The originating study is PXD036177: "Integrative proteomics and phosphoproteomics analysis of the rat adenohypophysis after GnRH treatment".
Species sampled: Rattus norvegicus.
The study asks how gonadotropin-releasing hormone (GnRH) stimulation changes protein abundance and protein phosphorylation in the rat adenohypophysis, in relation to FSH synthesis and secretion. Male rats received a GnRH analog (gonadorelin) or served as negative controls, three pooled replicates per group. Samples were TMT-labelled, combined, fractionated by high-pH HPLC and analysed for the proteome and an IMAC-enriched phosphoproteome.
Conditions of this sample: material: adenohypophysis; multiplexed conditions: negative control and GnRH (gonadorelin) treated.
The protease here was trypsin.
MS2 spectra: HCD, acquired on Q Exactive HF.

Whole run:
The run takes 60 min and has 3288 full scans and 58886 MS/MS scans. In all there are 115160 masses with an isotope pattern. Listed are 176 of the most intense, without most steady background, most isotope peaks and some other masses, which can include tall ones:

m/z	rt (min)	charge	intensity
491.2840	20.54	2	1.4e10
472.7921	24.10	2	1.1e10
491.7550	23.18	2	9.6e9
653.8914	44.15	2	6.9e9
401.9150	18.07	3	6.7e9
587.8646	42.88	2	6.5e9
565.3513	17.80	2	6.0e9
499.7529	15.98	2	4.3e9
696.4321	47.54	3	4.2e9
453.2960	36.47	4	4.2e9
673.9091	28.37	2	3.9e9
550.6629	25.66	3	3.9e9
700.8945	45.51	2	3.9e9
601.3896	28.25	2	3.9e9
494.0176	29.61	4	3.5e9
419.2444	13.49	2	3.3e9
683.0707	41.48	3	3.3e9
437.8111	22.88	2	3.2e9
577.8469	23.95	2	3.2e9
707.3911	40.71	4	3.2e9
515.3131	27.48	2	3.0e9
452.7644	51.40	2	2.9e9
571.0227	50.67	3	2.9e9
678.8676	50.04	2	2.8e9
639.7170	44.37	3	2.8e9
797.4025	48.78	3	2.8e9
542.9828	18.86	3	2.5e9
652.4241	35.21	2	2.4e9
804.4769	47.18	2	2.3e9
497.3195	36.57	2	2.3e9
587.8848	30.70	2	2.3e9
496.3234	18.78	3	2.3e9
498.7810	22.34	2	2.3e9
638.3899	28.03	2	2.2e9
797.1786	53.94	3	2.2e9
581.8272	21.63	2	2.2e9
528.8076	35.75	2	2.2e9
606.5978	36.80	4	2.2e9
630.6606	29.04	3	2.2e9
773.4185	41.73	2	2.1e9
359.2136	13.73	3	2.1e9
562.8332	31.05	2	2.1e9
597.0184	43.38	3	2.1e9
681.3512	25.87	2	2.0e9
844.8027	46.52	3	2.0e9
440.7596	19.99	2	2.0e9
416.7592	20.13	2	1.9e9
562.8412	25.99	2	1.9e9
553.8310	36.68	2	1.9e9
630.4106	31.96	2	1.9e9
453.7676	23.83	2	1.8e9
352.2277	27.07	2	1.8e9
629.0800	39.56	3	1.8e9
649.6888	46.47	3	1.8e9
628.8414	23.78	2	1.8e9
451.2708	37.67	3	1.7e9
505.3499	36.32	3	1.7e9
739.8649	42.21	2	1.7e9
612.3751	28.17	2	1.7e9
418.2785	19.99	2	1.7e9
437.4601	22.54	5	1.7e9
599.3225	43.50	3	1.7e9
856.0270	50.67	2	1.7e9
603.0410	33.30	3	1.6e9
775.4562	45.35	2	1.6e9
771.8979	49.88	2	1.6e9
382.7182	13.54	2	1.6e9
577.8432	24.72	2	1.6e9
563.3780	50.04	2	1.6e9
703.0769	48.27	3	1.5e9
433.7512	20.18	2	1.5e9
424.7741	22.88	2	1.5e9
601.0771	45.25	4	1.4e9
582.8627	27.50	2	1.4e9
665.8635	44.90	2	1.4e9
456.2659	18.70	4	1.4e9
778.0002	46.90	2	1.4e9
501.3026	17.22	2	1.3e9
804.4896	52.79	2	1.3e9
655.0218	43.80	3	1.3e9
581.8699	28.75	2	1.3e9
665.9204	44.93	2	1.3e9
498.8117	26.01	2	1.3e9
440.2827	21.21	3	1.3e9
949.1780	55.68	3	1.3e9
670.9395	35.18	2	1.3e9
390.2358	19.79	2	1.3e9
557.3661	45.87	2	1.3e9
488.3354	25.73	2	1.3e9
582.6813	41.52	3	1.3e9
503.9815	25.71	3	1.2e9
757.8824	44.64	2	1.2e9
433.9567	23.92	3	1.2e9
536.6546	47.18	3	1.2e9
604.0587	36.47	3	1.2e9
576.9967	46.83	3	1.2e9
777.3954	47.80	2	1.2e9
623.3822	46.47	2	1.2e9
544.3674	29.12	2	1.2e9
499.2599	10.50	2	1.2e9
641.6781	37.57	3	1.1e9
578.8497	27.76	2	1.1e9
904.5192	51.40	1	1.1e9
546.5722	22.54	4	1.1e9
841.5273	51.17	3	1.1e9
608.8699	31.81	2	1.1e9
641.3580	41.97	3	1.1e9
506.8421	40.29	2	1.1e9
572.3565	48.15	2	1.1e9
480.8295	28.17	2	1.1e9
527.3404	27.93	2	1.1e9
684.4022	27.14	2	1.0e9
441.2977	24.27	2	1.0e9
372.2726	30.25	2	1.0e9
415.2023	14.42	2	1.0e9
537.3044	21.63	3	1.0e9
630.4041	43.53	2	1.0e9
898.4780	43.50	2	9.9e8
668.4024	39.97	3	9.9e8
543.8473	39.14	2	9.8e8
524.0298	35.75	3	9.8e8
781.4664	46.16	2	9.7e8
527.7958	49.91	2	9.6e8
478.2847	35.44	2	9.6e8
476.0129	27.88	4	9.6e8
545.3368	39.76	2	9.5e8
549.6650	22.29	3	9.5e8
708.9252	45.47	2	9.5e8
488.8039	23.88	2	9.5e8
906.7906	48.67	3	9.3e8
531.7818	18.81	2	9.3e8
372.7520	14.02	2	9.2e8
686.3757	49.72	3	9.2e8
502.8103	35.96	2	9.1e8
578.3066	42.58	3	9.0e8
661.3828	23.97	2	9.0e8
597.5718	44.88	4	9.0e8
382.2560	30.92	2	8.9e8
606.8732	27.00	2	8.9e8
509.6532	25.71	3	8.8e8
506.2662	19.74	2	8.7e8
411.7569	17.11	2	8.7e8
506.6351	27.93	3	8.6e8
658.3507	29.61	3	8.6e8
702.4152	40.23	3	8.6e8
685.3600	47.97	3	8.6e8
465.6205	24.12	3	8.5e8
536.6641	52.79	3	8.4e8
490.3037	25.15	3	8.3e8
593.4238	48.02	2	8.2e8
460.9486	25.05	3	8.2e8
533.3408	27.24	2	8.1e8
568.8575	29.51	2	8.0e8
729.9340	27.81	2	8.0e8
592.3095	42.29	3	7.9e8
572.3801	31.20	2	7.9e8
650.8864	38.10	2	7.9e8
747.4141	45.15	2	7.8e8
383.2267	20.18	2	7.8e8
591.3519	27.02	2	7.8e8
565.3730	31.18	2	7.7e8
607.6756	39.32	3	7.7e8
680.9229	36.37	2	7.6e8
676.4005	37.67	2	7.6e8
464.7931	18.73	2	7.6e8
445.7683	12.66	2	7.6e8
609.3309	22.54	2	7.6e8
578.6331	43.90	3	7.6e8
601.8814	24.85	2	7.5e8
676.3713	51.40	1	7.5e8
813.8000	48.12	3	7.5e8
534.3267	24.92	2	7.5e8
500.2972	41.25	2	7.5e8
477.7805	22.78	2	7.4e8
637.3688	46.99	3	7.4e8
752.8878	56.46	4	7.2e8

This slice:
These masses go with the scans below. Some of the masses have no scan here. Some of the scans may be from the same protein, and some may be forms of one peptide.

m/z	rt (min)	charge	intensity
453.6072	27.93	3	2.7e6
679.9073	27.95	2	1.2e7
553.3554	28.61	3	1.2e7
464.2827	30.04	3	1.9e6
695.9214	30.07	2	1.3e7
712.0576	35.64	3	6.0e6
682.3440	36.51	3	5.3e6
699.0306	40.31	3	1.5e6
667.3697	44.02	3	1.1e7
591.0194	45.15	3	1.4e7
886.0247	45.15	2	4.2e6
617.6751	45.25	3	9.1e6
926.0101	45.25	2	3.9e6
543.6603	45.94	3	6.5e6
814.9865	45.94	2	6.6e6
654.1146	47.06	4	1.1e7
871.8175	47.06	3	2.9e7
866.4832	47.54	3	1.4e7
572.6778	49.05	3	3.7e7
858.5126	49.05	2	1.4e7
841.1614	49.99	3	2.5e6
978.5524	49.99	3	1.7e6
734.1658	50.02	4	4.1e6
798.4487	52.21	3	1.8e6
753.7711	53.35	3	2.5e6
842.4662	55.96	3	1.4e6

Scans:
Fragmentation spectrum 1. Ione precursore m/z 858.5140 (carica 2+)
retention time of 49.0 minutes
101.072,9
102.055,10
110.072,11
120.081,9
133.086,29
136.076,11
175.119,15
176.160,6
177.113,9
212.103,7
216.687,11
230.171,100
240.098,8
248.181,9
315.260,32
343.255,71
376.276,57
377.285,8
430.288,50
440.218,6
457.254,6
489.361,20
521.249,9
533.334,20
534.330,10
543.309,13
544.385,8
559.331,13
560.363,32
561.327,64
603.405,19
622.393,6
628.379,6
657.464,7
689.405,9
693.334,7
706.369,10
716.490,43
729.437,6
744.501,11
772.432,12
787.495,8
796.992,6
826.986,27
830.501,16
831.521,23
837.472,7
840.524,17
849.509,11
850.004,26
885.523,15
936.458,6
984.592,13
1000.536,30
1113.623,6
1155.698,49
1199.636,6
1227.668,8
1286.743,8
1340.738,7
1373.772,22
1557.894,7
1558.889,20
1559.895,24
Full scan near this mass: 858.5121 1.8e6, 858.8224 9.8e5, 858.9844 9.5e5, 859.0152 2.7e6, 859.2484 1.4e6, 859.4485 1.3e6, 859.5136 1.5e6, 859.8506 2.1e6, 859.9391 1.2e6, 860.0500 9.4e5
Peptide candidates: {"[TMT6plex]-ISMPNIDLNLK[TMT6plex]": "near certain"}
Protein: AHNAK nucleoprotein (Ahnak, A0ABK0LFP9)
Peak labels: 212.103 internal-PN, 230.171 cleaved tag, 315.260 a1+, 343.255 b1+, 376.276 y1+, 430.288 b2+, 440.218 internal-PNID, 489.361 y2+, 533.334 a3+, 561.327 b3+, 603.405 y3+, 716.490 y4+, 772.432 b5+, 831.521 y5+, 849.509 precursor-H2O++, 850.004 precursor-NH3++, 1000.536 b7+, 1113.623 b8+, 1155.698 y8+, 1227.668 b9+, 1286.743 y9+, 1340.738 b10+, 1373.772 y10+

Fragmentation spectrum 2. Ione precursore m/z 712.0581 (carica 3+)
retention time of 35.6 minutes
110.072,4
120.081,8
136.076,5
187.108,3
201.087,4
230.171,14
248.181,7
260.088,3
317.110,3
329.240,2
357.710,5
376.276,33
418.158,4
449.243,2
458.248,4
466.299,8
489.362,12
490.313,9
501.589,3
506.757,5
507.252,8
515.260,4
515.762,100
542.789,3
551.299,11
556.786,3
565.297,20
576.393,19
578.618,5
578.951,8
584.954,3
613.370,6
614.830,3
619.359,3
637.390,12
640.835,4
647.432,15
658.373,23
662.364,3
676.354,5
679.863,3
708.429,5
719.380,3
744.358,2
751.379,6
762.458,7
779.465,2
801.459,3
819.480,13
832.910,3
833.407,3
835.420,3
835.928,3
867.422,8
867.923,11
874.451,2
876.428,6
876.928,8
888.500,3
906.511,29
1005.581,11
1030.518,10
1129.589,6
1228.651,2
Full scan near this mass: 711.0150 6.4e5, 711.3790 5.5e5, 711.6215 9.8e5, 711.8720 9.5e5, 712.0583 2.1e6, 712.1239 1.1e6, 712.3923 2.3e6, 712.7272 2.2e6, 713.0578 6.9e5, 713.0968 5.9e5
Peptide candidates: {"[TMT6plex]-VHFTSNDVVSGDASIK[TMT6plex]": "near certain"}
Protein: Coxsackie virus and adenovirus receptor-like 1 (Cxadrl1, G3V9H2)
Peak labels: 110.072 H immonium, 120.081 F immonium, 187.108 internal-VS, 230.171 cleaved tag, 260.088 internal-SGD, 317.110 internal-SND, 329.240 b1+, 357.710 b4++, 376.276 y1+, 418.158 internal-TSND, 449.243 b6-H2O++, 458.248 b6++, 466.299 b2+, 489.362 y2+, 506.757 b7-H2O++, 507.252 b7-NH3++, 515.762 b7++, 556.786 b8-NH3++, 565.297 b8++, 576.393 y3+, 613.370 b3+, 614.830 b9++, 647.432 y4+, 762.458 y5+, 819.480 y6+, 888.500 y7-H2O+, 906.511 y7+, 1005.581 y8+, 1030.518 b7+, 1129.589 b8+, 1228.651 b9+

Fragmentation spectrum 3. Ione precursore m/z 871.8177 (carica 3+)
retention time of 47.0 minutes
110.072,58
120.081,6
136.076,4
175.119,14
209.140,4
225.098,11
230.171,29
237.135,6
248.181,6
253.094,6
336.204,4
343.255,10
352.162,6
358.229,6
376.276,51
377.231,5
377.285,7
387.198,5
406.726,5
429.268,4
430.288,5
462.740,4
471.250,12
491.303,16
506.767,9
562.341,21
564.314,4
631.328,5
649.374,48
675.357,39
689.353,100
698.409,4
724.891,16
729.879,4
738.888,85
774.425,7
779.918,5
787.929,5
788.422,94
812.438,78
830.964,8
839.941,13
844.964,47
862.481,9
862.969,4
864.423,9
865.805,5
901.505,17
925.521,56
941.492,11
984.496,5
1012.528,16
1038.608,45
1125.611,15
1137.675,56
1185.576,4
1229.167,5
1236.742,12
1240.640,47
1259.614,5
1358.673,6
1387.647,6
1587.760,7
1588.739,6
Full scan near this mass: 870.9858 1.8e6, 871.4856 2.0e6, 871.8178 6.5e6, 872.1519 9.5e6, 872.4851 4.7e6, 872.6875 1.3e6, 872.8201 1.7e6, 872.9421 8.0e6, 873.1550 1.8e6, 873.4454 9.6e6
Peptide candidates: {"[TMT6plex]-LSGPNNEAIDHVVILYSADK[TMT6plex]": "near certain"}
Protein: Coxsackie virus and adenovirus receptor-like 1 (Cxadrl1, G3V9H2)
Peak labels: 110.072 H immonium, 136.076 Y immonium, 209.140 internal-HV-CO, 225.098 internal-DH-CO, 230.171 cleaved tag, 237.135 internal-HV, 253.094 internal-DH, 336.204 internal-HVV, 343.255 b1+, 352.162 internal-DHV, 376.276 y1+, 406.726 y5++, 430.288 b2+, 491.303 y2+, 562.341 y3+, 649.374 y4+, 689.353 b11++, 698.409 b5+, 729.879 b12-H2O++, 738.888 b12++, 788.422 b13++, 844.964 b14++, 865.805 precursor-H2O+++, 901.505 b15++, 925.521 y6+, 941.492 b7+, 1012.528 b8+, 1038.608 y7+, 1125.611 b9+, 1137.675 y8+, 1236.742 y9+, 1240.640 b10+

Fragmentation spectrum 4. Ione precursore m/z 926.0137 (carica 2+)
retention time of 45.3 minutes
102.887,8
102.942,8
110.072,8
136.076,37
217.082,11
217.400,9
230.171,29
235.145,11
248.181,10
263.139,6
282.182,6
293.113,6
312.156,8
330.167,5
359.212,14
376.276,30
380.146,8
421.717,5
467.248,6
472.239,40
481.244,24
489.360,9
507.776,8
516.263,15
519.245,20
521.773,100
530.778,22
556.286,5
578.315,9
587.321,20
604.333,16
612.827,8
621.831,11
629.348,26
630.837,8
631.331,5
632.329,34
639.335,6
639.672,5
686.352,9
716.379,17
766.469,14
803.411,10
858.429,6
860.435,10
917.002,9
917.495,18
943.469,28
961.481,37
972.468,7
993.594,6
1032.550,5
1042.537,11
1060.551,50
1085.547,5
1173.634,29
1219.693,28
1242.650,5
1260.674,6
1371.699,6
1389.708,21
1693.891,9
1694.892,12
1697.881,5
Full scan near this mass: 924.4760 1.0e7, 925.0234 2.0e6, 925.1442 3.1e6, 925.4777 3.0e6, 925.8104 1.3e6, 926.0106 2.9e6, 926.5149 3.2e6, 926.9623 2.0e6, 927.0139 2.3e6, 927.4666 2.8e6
Peptide candidates: {"[TMT6plex]-EC[Carbamidomethyl]LPENLGGYIK[TMT6plex]": "near certain"}
Protein: Tyrosine-protein phosphatase non-receptor type 9 (Ptpn9, Q641Z2)
Peak labels: 136.076 Y immonium, 230.171 cleaved tag, 359.212 b1+, 376.276 y1+, 489.360 y2+, 519.245 b2+, 604.333 a3+, 632.329 b3+, 766.469 y5+, 858.429 b5+, 917.002 precursor-H2O++, 917.495 precursor-NH3++, 972.468 b6+, 993.594 y7+, 1085.547 b7+, 1219.693 y9+

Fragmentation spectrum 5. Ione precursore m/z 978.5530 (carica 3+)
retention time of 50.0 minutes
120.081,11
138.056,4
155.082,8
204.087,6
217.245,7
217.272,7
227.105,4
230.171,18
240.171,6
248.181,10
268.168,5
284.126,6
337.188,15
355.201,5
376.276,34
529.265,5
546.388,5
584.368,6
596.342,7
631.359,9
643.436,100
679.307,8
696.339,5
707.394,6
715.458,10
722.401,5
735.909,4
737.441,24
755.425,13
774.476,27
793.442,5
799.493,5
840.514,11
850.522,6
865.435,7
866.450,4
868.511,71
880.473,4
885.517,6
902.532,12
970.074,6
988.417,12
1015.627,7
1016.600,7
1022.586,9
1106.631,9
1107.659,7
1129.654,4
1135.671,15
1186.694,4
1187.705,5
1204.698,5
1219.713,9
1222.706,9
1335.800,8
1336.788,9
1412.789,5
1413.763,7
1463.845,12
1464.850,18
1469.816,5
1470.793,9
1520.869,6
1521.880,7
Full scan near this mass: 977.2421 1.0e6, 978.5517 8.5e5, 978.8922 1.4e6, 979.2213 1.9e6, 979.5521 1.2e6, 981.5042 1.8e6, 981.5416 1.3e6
Peptide candidates: {"[TMT6plex]-GPSIGGGLPGISIQGPEGNLQMPGIK[TMT6plex] selected as M+1": "near certain"}
Protein: AHNAK nucleoprotein (Ahnak, A0ABK0LFP9)
Peak labels: 155.082 internal-PG, 227.105 internal-PE, 230.171 cleaved tag, 268.168 internal-GLP, 284.126 internal-GPE, 355.201 internal-PSIG, 376.276 y1+, 546.388 y3+, 584.368 b4+, 596.342 internal-PGISIQ, 643.436 y4+, 755.425 b7+, 774.476 y5+, 840.514 a8+, 868.511 b8+, 885.517 y6-NH3+, 902.532 y6+, 1015.627 y7+, 1022.586 b10+, 1129.654 y8+, 1135.671 b11+, 1186.694 y9+, 1187.705 y9+ 13C, 1204.698 b12-H2O+, 1222.706 b12+, 1335.800 b13+, 1412.789 y11+, 1463.845 b14+, 1464.850 b14+ 13C, 1469.816 y12+, 1520.869 b15+, 1521.880 b15+ 13C

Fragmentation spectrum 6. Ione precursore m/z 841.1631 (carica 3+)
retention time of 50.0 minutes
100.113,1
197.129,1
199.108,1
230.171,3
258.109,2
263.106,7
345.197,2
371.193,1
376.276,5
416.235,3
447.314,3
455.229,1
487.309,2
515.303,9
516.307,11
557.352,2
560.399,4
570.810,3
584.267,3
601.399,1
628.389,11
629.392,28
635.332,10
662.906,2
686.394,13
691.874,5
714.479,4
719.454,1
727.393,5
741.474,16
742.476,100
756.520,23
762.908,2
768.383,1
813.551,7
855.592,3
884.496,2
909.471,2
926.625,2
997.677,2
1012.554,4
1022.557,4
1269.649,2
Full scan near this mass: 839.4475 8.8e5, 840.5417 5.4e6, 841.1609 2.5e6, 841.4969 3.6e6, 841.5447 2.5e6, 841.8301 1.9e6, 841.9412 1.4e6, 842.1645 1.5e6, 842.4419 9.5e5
Peptide candidates: {"[TMT6plex]-DVLEPTQQELAAAAVPVLAK[TMT6plex]": "near certain"}
Protein: A-kinase anchor protein 12 (Akap12, Q5QD51)
Peak labels: 230.171 cleaved tag, 345.197 b1+, 371.193 internal-QEL, 376.276 y1+, 447.314 y2+, 455.229 internal-PTQQ, 557.352 b3+, 560.399 y3+, 584.267 internal-PTQQE, 686.394 b4+, 756.520 y5+, 855.592 y6+, 884.496 b6+, 926.625 y7+, 1012.554 b7+, 1269.649 b9+

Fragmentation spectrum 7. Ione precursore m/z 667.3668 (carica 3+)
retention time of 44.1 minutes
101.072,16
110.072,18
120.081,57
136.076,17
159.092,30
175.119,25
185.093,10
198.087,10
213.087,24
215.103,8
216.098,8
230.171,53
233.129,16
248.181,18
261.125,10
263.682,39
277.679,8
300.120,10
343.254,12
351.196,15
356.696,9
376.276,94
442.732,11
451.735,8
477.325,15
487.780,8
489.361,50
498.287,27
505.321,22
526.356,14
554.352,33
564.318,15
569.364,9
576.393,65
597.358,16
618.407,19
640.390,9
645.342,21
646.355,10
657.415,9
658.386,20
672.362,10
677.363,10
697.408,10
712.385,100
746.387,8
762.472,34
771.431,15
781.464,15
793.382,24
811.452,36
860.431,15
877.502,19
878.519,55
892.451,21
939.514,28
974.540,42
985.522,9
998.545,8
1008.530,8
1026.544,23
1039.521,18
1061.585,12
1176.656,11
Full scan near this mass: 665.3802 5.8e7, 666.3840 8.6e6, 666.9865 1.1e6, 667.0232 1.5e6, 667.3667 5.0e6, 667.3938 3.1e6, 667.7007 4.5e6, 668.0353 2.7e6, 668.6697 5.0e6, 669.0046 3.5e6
Peptide candidates: {"[TMT6plex]-GPNVDVQSPDWSLK[TMT6plex]": "near certain"}
Protein: AHNAK nucleoprotein (Ahnak, A0ABK0LFP9)
Peak labels: 101.072 Q immonium, 159.092 W immonium, 185.093 internal-SP, 198.087 internal-QS-H2O, 213.087 internal-PD, 215.103 internal-VD, 216.098 internal-QS, 230.171 cleaved tag, 300.120 internal-SPD, 376.276 y1+, 487.780 y6++, 489.361 y2+, 498.287 b3+, 569.364 a4+, 576.393 y3+, 597.358 b4+, 712.385 b5+, 762.472 y4+, 811.452 b6+, 877.502 y5+, 939.514 b7+, 998.545 a8+, 1008.530 b8-H2O+, 1026.544 b8+, 1061.585 y7+

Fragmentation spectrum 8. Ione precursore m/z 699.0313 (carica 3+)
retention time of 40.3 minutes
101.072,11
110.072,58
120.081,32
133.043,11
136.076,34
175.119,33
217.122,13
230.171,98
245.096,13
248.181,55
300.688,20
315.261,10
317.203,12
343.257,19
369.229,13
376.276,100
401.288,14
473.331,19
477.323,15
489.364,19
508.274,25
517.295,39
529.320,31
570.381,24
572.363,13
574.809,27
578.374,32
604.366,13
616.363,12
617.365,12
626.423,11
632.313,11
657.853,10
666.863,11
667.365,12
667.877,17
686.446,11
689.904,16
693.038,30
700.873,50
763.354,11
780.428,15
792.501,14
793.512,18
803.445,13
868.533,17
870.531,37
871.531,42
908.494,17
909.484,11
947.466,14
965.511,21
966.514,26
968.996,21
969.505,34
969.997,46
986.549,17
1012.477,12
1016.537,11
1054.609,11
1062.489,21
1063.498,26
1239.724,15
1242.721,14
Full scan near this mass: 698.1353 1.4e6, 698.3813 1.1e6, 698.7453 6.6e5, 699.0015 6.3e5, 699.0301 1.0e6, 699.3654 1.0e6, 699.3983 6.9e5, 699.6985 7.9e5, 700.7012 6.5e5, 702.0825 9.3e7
Peptide candidates: {"[TMT6plex]-SWISEDDFC[Carbamidomethyl]RPPK[TMT6plex]": "near certain"}
Protein: Pleckstrin homology domain-containing family M member 1 (Plekhm1, Q5PQS0)
Peak labels: 120.081 F immonium, 133.043 C(cam) immonium, 230.171 cleaved tag, 317.203 b1+, 376.276 y1+, 473.331 y2+, 517.295 y6++, 570.381 y3+, 574.809 y7++, 616.363 b3+, 632.313 y8++, 763.354 b10++, 947.466 b6+, 1062.489 b7+, 1063.498 b7+ 13C

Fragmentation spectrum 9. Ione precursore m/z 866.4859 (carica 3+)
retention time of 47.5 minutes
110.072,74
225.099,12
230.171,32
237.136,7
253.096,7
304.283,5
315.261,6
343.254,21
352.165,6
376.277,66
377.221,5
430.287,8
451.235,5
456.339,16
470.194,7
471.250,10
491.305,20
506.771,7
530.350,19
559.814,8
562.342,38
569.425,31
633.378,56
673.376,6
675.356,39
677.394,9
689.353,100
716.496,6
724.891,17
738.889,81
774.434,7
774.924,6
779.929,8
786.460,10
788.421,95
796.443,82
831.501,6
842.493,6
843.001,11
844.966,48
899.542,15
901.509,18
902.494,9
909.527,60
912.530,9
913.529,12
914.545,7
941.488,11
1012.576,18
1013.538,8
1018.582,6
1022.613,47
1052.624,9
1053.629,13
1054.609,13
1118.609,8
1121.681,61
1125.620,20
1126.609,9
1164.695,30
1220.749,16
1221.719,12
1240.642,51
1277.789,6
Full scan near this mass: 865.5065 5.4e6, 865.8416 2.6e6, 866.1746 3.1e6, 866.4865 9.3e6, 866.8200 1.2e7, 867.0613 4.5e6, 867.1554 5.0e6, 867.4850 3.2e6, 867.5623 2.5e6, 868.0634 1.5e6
Peptide candidates: {"[TMT6plex]-LSGPNNEAIDHVVILYAADK[TMT6plex]": "near certain"}
Protein: Coxsackie virus and adenovirus receptor-like 1 (Cxadrl1, G3V9H2)
Peak labels: 110.072 H immonium, 225.099 internal-DH-CO, 230.171 cleaved tag, 237.136 internal-HV, 253.096 internal-DH, 315.261 a1+, 343.254 b1+, 352.165 internal-DHV, 376.277 y1+, 430.287 b2+, 451.235 internal-DHVV, 491.305 y2+, 562.342 y3+, 633.378 y4+, 689.353 b11++, 738.889 b12++, 788.421 b13++, 796.443 y5+, 844.966 b14++, 901.509 b15++, 909.527 y6+, 941.488 b7+, 1022.613 y7+, 1121.681 y8+, 1125.620 b9+, 1220.749 y9+, 1240.642 b10+

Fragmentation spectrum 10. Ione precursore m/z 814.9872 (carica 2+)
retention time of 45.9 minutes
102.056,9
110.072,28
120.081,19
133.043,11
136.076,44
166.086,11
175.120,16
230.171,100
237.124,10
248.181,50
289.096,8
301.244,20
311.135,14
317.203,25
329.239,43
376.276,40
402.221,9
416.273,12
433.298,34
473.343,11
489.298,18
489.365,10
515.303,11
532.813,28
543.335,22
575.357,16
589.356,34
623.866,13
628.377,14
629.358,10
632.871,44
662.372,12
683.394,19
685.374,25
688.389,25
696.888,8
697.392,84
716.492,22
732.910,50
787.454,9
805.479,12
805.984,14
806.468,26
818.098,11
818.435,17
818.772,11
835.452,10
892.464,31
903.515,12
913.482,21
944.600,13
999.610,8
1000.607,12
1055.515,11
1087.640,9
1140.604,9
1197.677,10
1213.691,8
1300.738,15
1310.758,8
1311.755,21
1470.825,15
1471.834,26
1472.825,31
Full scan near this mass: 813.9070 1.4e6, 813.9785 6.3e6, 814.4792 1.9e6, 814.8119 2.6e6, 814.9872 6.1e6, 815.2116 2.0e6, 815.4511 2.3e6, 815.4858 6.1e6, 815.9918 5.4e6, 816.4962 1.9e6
Peptide candidates: {"[TMT6plex]-VSGPDLDLNLK[TMT6plex]": "near certain"}
Protein: AHNAK nucleoprotein (Ahnak, A0ABK0LFP9)
Peak labels: 230.171 cleaved tag, 301.244 a1+, 329.239 b1+, 376.276 y1+, 416.273 b2+, 489.365 y2+, 685.374 b5+, 716.492 y4+, 805.984 precursor-H2O++, 806.468 precursor-NH3++, 913.482 b7+, 944.600 y6+, 1140.604 b9+, 1213.691 y9+, 1300.738 y10+
Probably co-isolated: [TMT6plex]-VVDALGNAIDGK[TMT6plex], 2+, precursor 815.48. Ions: 433.298 y2+, 543.335 b3+, 903.515 y7+, 1087.640 y9+, 1197.677 b10+

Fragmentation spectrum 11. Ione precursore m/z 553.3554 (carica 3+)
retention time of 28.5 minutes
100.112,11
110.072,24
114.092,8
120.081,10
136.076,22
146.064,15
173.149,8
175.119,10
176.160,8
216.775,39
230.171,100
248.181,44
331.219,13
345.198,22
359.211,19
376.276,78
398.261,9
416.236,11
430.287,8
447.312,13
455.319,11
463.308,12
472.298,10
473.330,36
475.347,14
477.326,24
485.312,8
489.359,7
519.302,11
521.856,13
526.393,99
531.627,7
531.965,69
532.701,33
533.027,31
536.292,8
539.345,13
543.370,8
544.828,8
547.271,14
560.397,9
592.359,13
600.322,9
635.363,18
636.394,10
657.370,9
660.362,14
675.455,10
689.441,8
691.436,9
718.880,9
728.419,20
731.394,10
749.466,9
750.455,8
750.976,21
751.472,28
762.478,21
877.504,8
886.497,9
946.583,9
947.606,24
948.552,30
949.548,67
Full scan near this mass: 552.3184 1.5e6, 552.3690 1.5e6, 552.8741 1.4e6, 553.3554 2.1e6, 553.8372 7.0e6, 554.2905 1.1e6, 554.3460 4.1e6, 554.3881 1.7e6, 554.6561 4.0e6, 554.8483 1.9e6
Peptide candidates: {"[TMT6plex]-VK[TMT6plex]GPEVDVK[TMT6plex]": "very likely"}
Protein: AHNAK nucleoprotein (Ahnak, A0ABK0LFP9)
Peak labels: 230.171 cleaved tag, 376.276 y1+, 475.347 y2+, 485.312 b5++, 592.359 b7++, 689.441 y4+

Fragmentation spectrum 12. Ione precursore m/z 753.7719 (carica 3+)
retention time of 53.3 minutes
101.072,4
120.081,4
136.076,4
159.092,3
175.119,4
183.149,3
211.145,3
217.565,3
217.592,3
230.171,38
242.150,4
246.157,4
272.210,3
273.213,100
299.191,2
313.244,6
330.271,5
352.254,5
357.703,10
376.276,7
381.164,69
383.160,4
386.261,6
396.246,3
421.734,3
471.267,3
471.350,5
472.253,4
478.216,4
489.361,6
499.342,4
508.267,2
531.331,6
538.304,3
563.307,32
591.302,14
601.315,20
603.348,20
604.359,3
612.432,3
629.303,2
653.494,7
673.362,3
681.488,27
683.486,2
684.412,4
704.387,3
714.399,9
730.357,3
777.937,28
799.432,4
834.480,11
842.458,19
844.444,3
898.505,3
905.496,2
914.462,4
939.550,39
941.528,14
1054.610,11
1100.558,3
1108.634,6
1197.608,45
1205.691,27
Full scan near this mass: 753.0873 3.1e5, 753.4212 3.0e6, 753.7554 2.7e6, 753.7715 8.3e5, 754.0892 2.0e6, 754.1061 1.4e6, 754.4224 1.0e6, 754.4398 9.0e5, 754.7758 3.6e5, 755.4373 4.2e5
Peptide candidates: {"[TMT6plex]-GGEGALQVLPPLVDVIPEAR": "near certain"}
Protein: Intraflagellar transport protein 56 (Ift56, Q5U2N8)
Peak labels: 101.072 Q immonium, 175.119 y1+, 230.171 cleaved tag, 242.150 internal-GAL, 246.157 y2+, 472.253 y4+, 601.315 b5+, 603.348 y11++, 714.399 b6+, 799.432 y7+, 842.458 b7+, 898.505 y8+, 941.528 b8+, 1054.610 b9+, 1108.634 y10+, 1205.691 y11+

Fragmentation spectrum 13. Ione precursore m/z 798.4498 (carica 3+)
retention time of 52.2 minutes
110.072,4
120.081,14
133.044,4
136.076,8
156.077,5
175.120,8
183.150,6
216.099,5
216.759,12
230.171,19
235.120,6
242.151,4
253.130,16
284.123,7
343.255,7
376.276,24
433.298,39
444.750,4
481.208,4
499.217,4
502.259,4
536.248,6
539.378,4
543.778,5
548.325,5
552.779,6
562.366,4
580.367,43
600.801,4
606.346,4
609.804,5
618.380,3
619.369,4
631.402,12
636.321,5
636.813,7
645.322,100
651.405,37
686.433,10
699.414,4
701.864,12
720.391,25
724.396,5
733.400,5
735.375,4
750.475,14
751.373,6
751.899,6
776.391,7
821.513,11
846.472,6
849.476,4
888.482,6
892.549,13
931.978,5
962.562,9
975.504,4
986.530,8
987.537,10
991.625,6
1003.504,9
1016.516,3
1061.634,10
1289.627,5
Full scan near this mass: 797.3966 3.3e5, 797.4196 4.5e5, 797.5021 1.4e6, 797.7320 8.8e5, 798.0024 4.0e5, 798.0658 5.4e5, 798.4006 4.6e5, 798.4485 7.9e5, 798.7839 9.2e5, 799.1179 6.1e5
Peptide candidates: {"[TMT6plex]-QTFNPADTNALVAAVAFGK[TMT6plex]": "near certain"}
Protein: Mediator of RNA polymerase II transcription subunit 8 (Med8, A0A8I6AU03)
Peak labels: 120.081 F immonium, 230.171 cleaved tag, 242.151 internal-VAA, 284.123 internal-PAD, 376.276 y1+, 433.298 y2+, 499.217 internal-PADTN, 580.367 y3+, 606.346 b3+, 651.405 y4+, 720.391 b4+, 750.475 y5+, 821.513 y6+, 888.482 b6+, 892.549 y7+, 991.625 y8+, 1003.504 b7+, 1289.627 b10+

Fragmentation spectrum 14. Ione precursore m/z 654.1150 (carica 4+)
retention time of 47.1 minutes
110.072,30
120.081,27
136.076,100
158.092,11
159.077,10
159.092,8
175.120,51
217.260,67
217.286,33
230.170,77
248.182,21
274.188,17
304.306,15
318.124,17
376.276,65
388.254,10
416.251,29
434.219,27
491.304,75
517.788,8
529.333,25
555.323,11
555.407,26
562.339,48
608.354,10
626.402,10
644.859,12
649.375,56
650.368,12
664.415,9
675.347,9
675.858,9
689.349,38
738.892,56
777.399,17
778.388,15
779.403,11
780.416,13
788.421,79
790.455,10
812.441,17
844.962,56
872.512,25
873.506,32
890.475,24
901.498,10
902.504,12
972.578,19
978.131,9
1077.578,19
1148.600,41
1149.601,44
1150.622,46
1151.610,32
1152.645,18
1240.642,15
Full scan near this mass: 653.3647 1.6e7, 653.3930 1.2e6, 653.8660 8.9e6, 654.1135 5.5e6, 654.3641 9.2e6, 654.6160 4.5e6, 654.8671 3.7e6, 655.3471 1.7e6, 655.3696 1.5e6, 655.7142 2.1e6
The same neutral mass as scan 3, at another charge and at about the same time. Recurring here: that scan's b12++, b13++, b14++, b15++, y1+, y2+, y3+ and y4+.
Peptide candidates: {"[TMT6plex]-LSGPNNEAIDHVVILYSADK[TMT6plex]": "near certain"}
Protein: Coxsackie virus and adenovirus receptor-like 1 (Cxadrl1, G3V9H2)
Peak labels: 110.072 H immonium, 136.076 Y immonium, 159.077 internal-SA, 230.170 cleaved tag, 376.276 y1+, 491.304 y2+, 562.339 y3+, 649.375 y4+, 689.349 b11++, 738.892 b12++, 779.403 b13-H2O++, 788.421 b13++, 812.441 b6+, 844.962 b14++, 901.498 b15++, 1240.642 b10+

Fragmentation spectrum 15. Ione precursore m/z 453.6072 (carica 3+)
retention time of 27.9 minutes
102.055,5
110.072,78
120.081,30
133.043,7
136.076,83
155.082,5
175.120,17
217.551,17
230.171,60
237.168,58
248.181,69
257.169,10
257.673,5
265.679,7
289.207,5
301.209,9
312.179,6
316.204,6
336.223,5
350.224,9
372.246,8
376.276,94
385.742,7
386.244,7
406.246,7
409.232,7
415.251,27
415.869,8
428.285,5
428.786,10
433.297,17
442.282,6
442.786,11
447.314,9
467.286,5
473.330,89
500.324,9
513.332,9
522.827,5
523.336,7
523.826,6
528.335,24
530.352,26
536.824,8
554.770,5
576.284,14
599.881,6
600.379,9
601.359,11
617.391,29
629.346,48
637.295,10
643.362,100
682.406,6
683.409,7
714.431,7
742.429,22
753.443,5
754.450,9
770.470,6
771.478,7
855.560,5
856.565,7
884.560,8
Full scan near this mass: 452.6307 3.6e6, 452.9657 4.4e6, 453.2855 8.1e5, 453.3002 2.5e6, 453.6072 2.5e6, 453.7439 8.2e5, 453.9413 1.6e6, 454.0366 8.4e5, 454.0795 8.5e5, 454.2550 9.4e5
Peptide candidates: {"[TMT6plex]-ANIDVSGPK[TMT6plex]": "near certain"}
Protein: AHNAK nucleoprotein (Ahnak, A0ABK0LFP9)
Peak labels: 155.082 internal-GP, 230.171 cleaved tag, 237.168 y2++, 257.169 y3-NH3++, 265.679 y3++, 301.209 b1+, 376.276 y1+, 415.251 b2+, 473.330 y2+, 528.335 b3+, 530.352 y3+, 643.362 b4+, 742.429 b5+

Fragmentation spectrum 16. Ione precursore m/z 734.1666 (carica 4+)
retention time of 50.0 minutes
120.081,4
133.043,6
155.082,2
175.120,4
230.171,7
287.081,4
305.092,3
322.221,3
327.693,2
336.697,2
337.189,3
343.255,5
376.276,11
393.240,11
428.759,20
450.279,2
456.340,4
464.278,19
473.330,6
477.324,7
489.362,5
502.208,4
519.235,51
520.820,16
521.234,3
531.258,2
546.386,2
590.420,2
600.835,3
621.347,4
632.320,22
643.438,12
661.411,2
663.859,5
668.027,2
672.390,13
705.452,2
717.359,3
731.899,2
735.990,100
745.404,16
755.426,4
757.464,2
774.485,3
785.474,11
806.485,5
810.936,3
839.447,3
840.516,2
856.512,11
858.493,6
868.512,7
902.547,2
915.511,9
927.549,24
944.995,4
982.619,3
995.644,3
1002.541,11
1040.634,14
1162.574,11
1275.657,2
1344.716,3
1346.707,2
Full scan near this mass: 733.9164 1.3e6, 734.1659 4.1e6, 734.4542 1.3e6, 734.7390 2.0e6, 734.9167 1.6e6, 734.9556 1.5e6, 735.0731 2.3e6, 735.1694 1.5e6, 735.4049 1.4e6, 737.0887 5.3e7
Peptide candidates: {"[TMT6plex]-GPSIGGGLPGISIQGPEGNLQMPGIK[TMT6plex] selected as M+1": "very likely"}
Protein: AHNAK nucleoprotein (Ahnak, A0ABK0LFP9)
Peak labels: 230.171 cleaved tag, 322.221 y4++, 376.276 y1+, 489.362 y2+, 546.386 y3+, 643.438 y4+, 755.426 b7+, 757.464 y5-NH3+, 774.485 y5+, 840.516 a8+, 868.512 b8+, 902.547 y6+

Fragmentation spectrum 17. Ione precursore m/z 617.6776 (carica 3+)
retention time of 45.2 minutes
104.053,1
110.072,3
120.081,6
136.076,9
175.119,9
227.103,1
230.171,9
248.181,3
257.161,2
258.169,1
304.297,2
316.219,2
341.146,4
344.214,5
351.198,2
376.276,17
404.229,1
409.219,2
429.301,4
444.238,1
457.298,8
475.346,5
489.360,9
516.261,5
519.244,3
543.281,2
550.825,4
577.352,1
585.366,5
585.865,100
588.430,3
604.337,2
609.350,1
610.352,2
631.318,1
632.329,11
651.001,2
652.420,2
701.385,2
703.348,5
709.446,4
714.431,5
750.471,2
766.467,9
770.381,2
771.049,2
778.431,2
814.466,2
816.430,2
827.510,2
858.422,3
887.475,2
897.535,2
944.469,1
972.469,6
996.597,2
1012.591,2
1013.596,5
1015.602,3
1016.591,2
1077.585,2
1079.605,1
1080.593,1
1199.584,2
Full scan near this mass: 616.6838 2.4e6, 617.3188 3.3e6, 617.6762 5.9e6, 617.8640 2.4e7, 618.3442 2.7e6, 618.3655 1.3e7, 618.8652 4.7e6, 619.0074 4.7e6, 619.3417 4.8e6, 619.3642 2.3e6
The same neutral mass as scan 4, in a different charge state and at about the same time. Recurring here: scan 4's b2+, b3+, b5+, b6+, y1+, y2+ and y5+.
Peptide candidates: {"[TMT6plex]-EC[Carbamidomethyl]LPENLGGYIK[TMT6plex]": "near certain"}
Protein: Tyrosine-protein phosphatase non-receptor type 9 (Ptpn9, Q641Z2)
Peak labels: 136.076 Y immonium, 230.171 cleaved tag, 341.146 internal-PEN, 376.276 y1+, 489.360 y2+, 519.244 b2+, 604.337 a3+, 610.352 y9++, 632.329 b3+, 652.420 y3+, 709.446 y4+, 766.467 y5+, 858.422 b5+, 944.469 a6+, 972.469 b6+, 1199.584 b9+

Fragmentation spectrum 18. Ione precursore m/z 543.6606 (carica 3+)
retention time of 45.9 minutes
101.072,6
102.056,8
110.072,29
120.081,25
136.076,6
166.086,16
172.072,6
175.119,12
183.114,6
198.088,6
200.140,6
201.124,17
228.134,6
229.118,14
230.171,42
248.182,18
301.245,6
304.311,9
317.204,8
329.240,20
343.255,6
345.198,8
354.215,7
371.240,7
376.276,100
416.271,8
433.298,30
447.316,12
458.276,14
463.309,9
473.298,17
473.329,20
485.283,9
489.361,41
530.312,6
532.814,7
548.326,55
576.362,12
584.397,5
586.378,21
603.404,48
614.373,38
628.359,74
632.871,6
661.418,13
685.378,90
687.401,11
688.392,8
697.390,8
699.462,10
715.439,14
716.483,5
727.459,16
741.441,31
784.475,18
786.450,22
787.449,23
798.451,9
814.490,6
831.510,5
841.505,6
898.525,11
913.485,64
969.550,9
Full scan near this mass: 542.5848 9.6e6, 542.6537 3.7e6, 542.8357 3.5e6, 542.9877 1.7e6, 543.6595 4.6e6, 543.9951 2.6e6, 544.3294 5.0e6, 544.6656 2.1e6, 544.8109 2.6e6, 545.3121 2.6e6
Same neutral mass as scan 10, at another charge and at about the same time. The peaks in common include scan 10's b1+, b2+, b5+, b7+, y1+, y2+ and y4+.
Peptide candidates: {"[TMT6plex]-VSGPDLDLNLK[TMT6plex]": "near certain"}
Protein: AHNAK nucleoprotein (Ahnak, A0ABK0LFP9)
Peak labels: 230.171 cleaved tag, 301.245 a1+, 329.240 b1+, 376.276 y1+, 416.271 b2+, 473.298 b3+, 489.361 y2+, 530.312 y7++, 586.378 y3-NH3+, 603.404 y3+, 685.378 b5+, 699.462 y4-NH3+, 716.483 y4+, 798.451 b6+, 814.490 y5-NH3+, 831.510 y5+, 913.485 b7+
Probably co-isolated: [TMT6plex]-VVDALGNAIDGK[TMT6plex], 3+, precursor 543.99. Ions: 433.298 y2+, 548.326 y3+, 614.373 b4+, 727.459 b5+, 784.475 b6+, 898.525 b7+

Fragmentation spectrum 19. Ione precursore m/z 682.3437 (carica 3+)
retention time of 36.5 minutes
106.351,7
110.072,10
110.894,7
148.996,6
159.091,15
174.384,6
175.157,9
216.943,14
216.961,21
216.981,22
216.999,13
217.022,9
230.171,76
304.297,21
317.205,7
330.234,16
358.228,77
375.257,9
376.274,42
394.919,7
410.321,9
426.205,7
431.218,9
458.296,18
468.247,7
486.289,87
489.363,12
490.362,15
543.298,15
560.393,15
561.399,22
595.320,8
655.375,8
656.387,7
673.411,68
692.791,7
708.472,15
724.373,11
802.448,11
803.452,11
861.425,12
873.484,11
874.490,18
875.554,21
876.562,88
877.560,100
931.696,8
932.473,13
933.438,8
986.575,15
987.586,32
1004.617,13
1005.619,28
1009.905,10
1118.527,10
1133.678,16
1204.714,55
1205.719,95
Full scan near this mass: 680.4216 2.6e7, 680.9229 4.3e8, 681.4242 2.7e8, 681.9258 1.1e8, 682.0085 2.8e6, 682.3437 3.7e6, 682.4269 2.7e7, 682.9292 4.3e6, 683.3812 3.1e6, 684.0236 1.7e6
Peptide candidates: {"[TMT6plex]-SPEPGQTWAHEVFSSR selected as M+1": "likely"}
Protein: AHNAK nucleoprotein (Ahnak, A0ABK0LFP9), if the peptide is right
Peak labels: 110.072 H immonium, 159.091 W immonium, 230.171 cleaved tag, 317.205 b1+, 431.218 y7++, 543.298 b3+, 595.320 y5+, 724.373 y6+, 861.425 y7+, 932.473 y8+, 1118.527 y9+

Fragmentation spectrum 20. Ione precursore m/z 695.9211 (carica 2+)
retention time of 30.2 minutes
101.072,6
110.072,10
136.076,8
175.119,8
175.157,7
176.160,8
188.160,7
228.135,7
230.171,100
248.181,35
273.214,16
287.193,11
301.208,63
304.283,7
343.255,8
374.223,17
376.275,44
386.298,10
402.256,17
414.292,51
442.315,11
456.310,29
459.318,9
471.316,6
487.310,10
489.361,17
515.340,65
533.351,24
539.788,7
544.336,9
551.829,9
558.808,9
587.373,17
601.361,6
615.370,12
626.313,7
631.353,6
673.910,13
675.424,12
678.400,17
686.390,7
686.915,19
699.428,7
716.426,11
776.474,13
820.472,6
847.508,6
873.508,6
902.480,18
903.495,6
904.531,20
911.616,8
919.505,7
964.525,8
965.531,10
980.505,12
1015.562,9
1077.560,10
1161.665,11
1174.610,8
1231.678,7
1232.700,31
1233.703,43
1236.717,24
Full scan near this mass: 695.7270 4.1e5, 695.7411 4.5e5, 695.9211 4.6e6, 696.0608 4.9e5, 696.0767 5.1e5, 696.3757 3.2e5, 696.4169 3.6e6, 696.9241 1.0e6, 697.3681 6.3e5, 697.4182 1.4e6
Peptide candidates: {"[TMT6plex]-GSLGATGELK[TMT6plex]": "near certain"}
Protein: AHNAK nucleoprotein (Ahnak, A0ABK0LFP9)
Peak labels: 230.171 cleaved tag, 287.193 b1+, 374.223 b2+, 376.275 y1+, 459.318 a3+, 487.310 b3+, 489.361 y2+, 544.336 b4+, 587.373 a5+, 615.370 b5+, 675.424 y4+, 686.915 precursor-H2O++, 716.426 b6+, 776.474 y5+, 847.508 y6+, 902.480 b8+, 904.531 y7+, 1015.562 b9+
Probably co-isolated: [TMT6plex]-VK[TMT6plex]PQPPPSGLPPC[Carbamidomethyl]PR, 3+, precursor 695.74. Ions: 175.119 y1+, 626.313 y5+, 911.616 b4+, 980.505 y9+, 1077.560 y10+, 1174.610 y11+

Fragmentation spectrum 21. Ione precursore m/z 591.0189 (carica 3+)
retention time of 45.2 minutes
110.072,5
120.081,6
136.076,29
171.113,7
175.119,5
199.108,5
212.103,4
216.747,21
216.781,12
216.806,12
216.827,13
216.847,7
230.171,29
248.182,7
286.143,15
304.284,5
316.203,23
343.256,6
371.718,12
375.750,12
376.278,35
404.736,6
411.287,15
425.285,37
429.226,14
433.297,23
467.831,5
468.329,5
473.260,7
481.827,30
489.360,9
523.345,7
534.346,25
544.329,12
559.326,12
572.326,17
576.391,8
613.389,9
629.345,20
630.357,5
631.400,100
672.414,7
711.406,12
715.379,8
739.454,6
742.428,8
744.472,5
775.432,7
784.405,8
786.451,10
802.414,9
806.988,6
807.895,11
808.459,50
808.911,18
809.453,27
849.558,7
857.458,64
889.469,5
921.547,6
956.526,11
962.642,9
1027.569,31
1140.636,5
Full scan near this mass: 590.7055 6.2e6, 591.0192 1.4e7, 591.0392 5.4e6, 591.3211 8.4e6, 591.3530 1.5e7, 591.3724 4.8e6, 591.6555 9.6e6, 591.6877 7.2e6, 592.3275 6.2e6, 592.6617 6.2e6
Peptide candidates: {"[TMT6plex]-GEGVGIDVALPTGK[TMT6plex]": "near certain"}
Protein: AHNAK nucleoprotein (Ahnak, A0ABK0LFP9)
Peak labels: 230.171 cleaved tag, 286.143 internal-EGV, 316.203 y4++, 376.278 y1+, 433.297 y2+, 473.260 b3+, 534.346 y3+, 544.329 a4+, 572.326 b4+, 613.389 y4-H2O+, 629.345 b5+, 631.400 y4+, 742.428 b6+, 744.472 y5+, 857.458 b7+, 956.526 b8+, 1027.569 b9+, 1140.636 b10+
Probably co-isolated: [TMT6plex]-K[TMT6plex]YVIPGMFK[TMT6plex], 3+, precursor 590.71. Ions: 523.345 y2+, 711.406 y4+, 808.459 y5+, 849.558 b3+, 921.547 y6+, 962.642 b4+

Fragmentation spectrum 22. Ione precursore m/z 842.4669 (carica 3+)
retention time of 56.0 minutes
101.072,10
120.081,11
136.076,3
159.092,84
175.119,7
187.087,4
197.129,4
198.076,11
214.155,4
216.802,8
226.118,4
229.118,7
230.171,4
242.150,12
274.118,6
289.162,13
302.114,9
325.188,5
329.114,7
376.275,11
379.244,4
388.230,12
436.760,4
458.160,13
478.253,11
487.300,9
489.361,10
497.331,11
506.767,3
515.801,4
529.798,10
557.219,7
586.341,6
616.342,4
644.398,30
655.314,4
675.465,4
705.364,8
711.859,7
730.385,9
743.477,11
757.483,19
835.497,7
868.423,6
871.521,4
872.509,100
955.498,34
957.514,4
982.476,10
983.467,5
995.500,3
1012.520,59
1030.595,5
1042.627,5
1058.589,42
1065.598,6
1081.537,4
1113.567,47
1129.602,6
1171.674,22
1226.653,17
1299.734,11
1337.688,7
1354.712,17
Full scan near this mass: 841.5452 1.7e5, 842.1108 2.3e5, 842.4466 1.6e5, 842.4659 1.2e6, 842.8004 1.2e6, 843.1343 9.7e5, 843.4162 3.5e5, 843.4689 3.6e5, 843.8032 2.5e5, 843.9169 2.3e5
Peptide candidates: {"[TMT6plex]-GPLFIDWIQLTGPQNEVVNR": "near certain"}
Protein: Coxsackie virus and adenovirus receptor-like 1 (Cxadrl1, G3V9H2)
Peak labels: 101.072 Q immonium, 120.081 F immonium, 159.092 W immonium, 175.119 y1+, 214.155 internal-IQ-CO, 226.118 internal-PQ, 229.118 internal-ID, 230.171 cleaved tag, 242.150 internal-IQ, 274.118 internal-DW-CO, 289.162 y2+, 302.114 internal-DW, 388.230 y3+, 478.253 y8++, 487.300 y4+, 497.331 b3+, 506.767 y9++, 616.342 y5+, 644.398 b4+, 730.385 y6+, 757.483 b5+, 872.509 b6+, 955.498 y8+, 995.500 y9-NH3+, 1012.520 y9+, 1030.595 a7+, 1058.589 b7+, 1113.567 y10+, 1171.674 b8+, 1226.653 y11+, 1299.734 b9+, 1337.688 y12-NH3+, 1354.712 y12+

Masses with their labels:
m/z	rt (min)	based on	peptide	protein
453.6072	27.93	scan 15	[TMT6plex]-ANIDVSGPK[TMT6plex]	Ahnak
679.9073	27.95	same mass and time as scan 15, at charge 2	[TMT6plex]-ANIDVSGPK[TMT6plex]	Ahnak
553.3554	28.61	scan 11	[TMT6plex]-VK[TMT6plex]GPEVDVK[TMT6plex]	Ahnak
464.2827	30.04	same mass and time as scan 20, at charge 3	[TMT6plex]-GSLGATGELK[TMT6plex]	Ahnak
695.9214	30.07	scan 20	[TMT6plex]-GSLGATGELK[TMT6plex]	Ahnak
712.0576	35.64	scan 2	[TMT6plex]-VHFTSNDVVSGDASIK[TMT6plex]	Cxadrl1
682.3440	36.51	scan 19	[TMT6plex]-SPEPGQTWAHEVFSSR selected as M+1 (uncertain)	Ahnak, if the peptide is right
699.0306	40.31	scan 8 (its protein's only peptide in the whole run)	[TMT6plex]-SWISEDDFC[Carbamidomethyl]RPPK[TMT6plex]	Plekhm1 (rests on one peptide)
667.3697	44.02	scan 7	[TMT6plex]-GPNVDVQSPDWSLK[TMT6plex]	Ahnak
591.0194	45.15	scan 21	[TMT6plex]-GEGVGIDVALPTGK[TMT6plex]	Ahnak
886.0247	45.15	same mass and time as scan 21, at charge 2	[TMT6plex]-GEGVGIDVALPTGK[TMT6plex]	Ahnak
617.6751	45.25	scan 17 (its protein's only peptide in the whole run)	[TMT6plex]-EC[Carbamidomethyl]LPENLGGYIK[TMT6plex]	Ptpn9 (rests on one peptide)
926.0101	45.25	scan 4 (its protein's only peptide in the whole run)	[TMT6plex]-EC[Carbamidomethyl]LPENLGGYIK[TMT6plex]	Ptpn9 (rests on one peptide)
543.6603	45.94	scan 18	[TMT6plex]-VSGPDLDLNLK[TMT6plex]	Ahnak
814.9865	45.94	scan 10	[TMT6plex]-VSGPDLDLNLK[TMT6plex]	Ahnak
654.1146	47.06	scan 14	[TMT6plex]-LSGPNNEAIDHVVILYSADK[TMT6plex]	Cxadrl1
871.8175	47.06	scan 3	[TMT6plex]-LSGPNNEAIDHVVILYSADK[TMT6plex]	Cxadrl1
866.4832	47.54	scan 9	[TMT6plex]-LSGPNNEAIDHVVILYAADK[TMT6plex]	Cxadrl1
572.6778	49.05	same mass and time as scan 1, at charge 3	[TMT6plex]-ISMPNIDLNLK[TMT6plex]	Ahnak
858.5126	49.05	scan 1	[TMT6plex]-ISMPNIDLNLK[TMT6plex]	Ahnak
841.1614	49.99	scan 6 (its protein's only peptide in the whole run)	[TMT6plex]-DVLEPTQQELAAAAVPVLAK[TMT6plex]	Akap12 (rests on one peptide)
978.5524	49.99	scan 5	[TMT6plex]-GPSIGGGLPGISIQGPEGNLQMPGIK[TMT6plex] selected as M+1	Ahnak
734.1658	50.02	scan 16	[TMT6plex]-GPSIGGGLPGISIQGPEGNLQMPGIK[TMT6plex] selected as M+1	Ahnak
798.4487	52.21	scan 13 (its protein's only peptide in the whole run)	[TMT6plex]-QTFNPADTNALVAAVAFGK[TMT6plex]	Med8 (rests on one peptide)
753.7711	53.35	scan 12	[TMT6plex]-GGEGALQVLPPLVDVIPEAR	Ift56
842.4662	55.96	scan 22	[TMT6plex]-GPLFIDWIQLTGPQNEVVNR	Cxadrl1

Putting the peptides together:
- Scans 1, 5, 7, 10, 11, 15, 16, 18, 20 and 21: 8 peptides of AHNAK nucleoprotein (Ahnak, A0ABK0LFP9). These scans cover residues 483-496, 635-643, 1135-1148, 1474-1484, 1686-1694, 5099-5109 and 5265-5300 of its 5678 residues. Scan 19 may belong here too.
- Scans 2, 3, 9, 14 and 22: 4 peptides of Coxsackie virus and adenovirus receptor-like 1 (Cxadrl1, G3V9H2). These scans cover residues 60-79, 92-107, 185-204 and 301-320 of its 390 residues.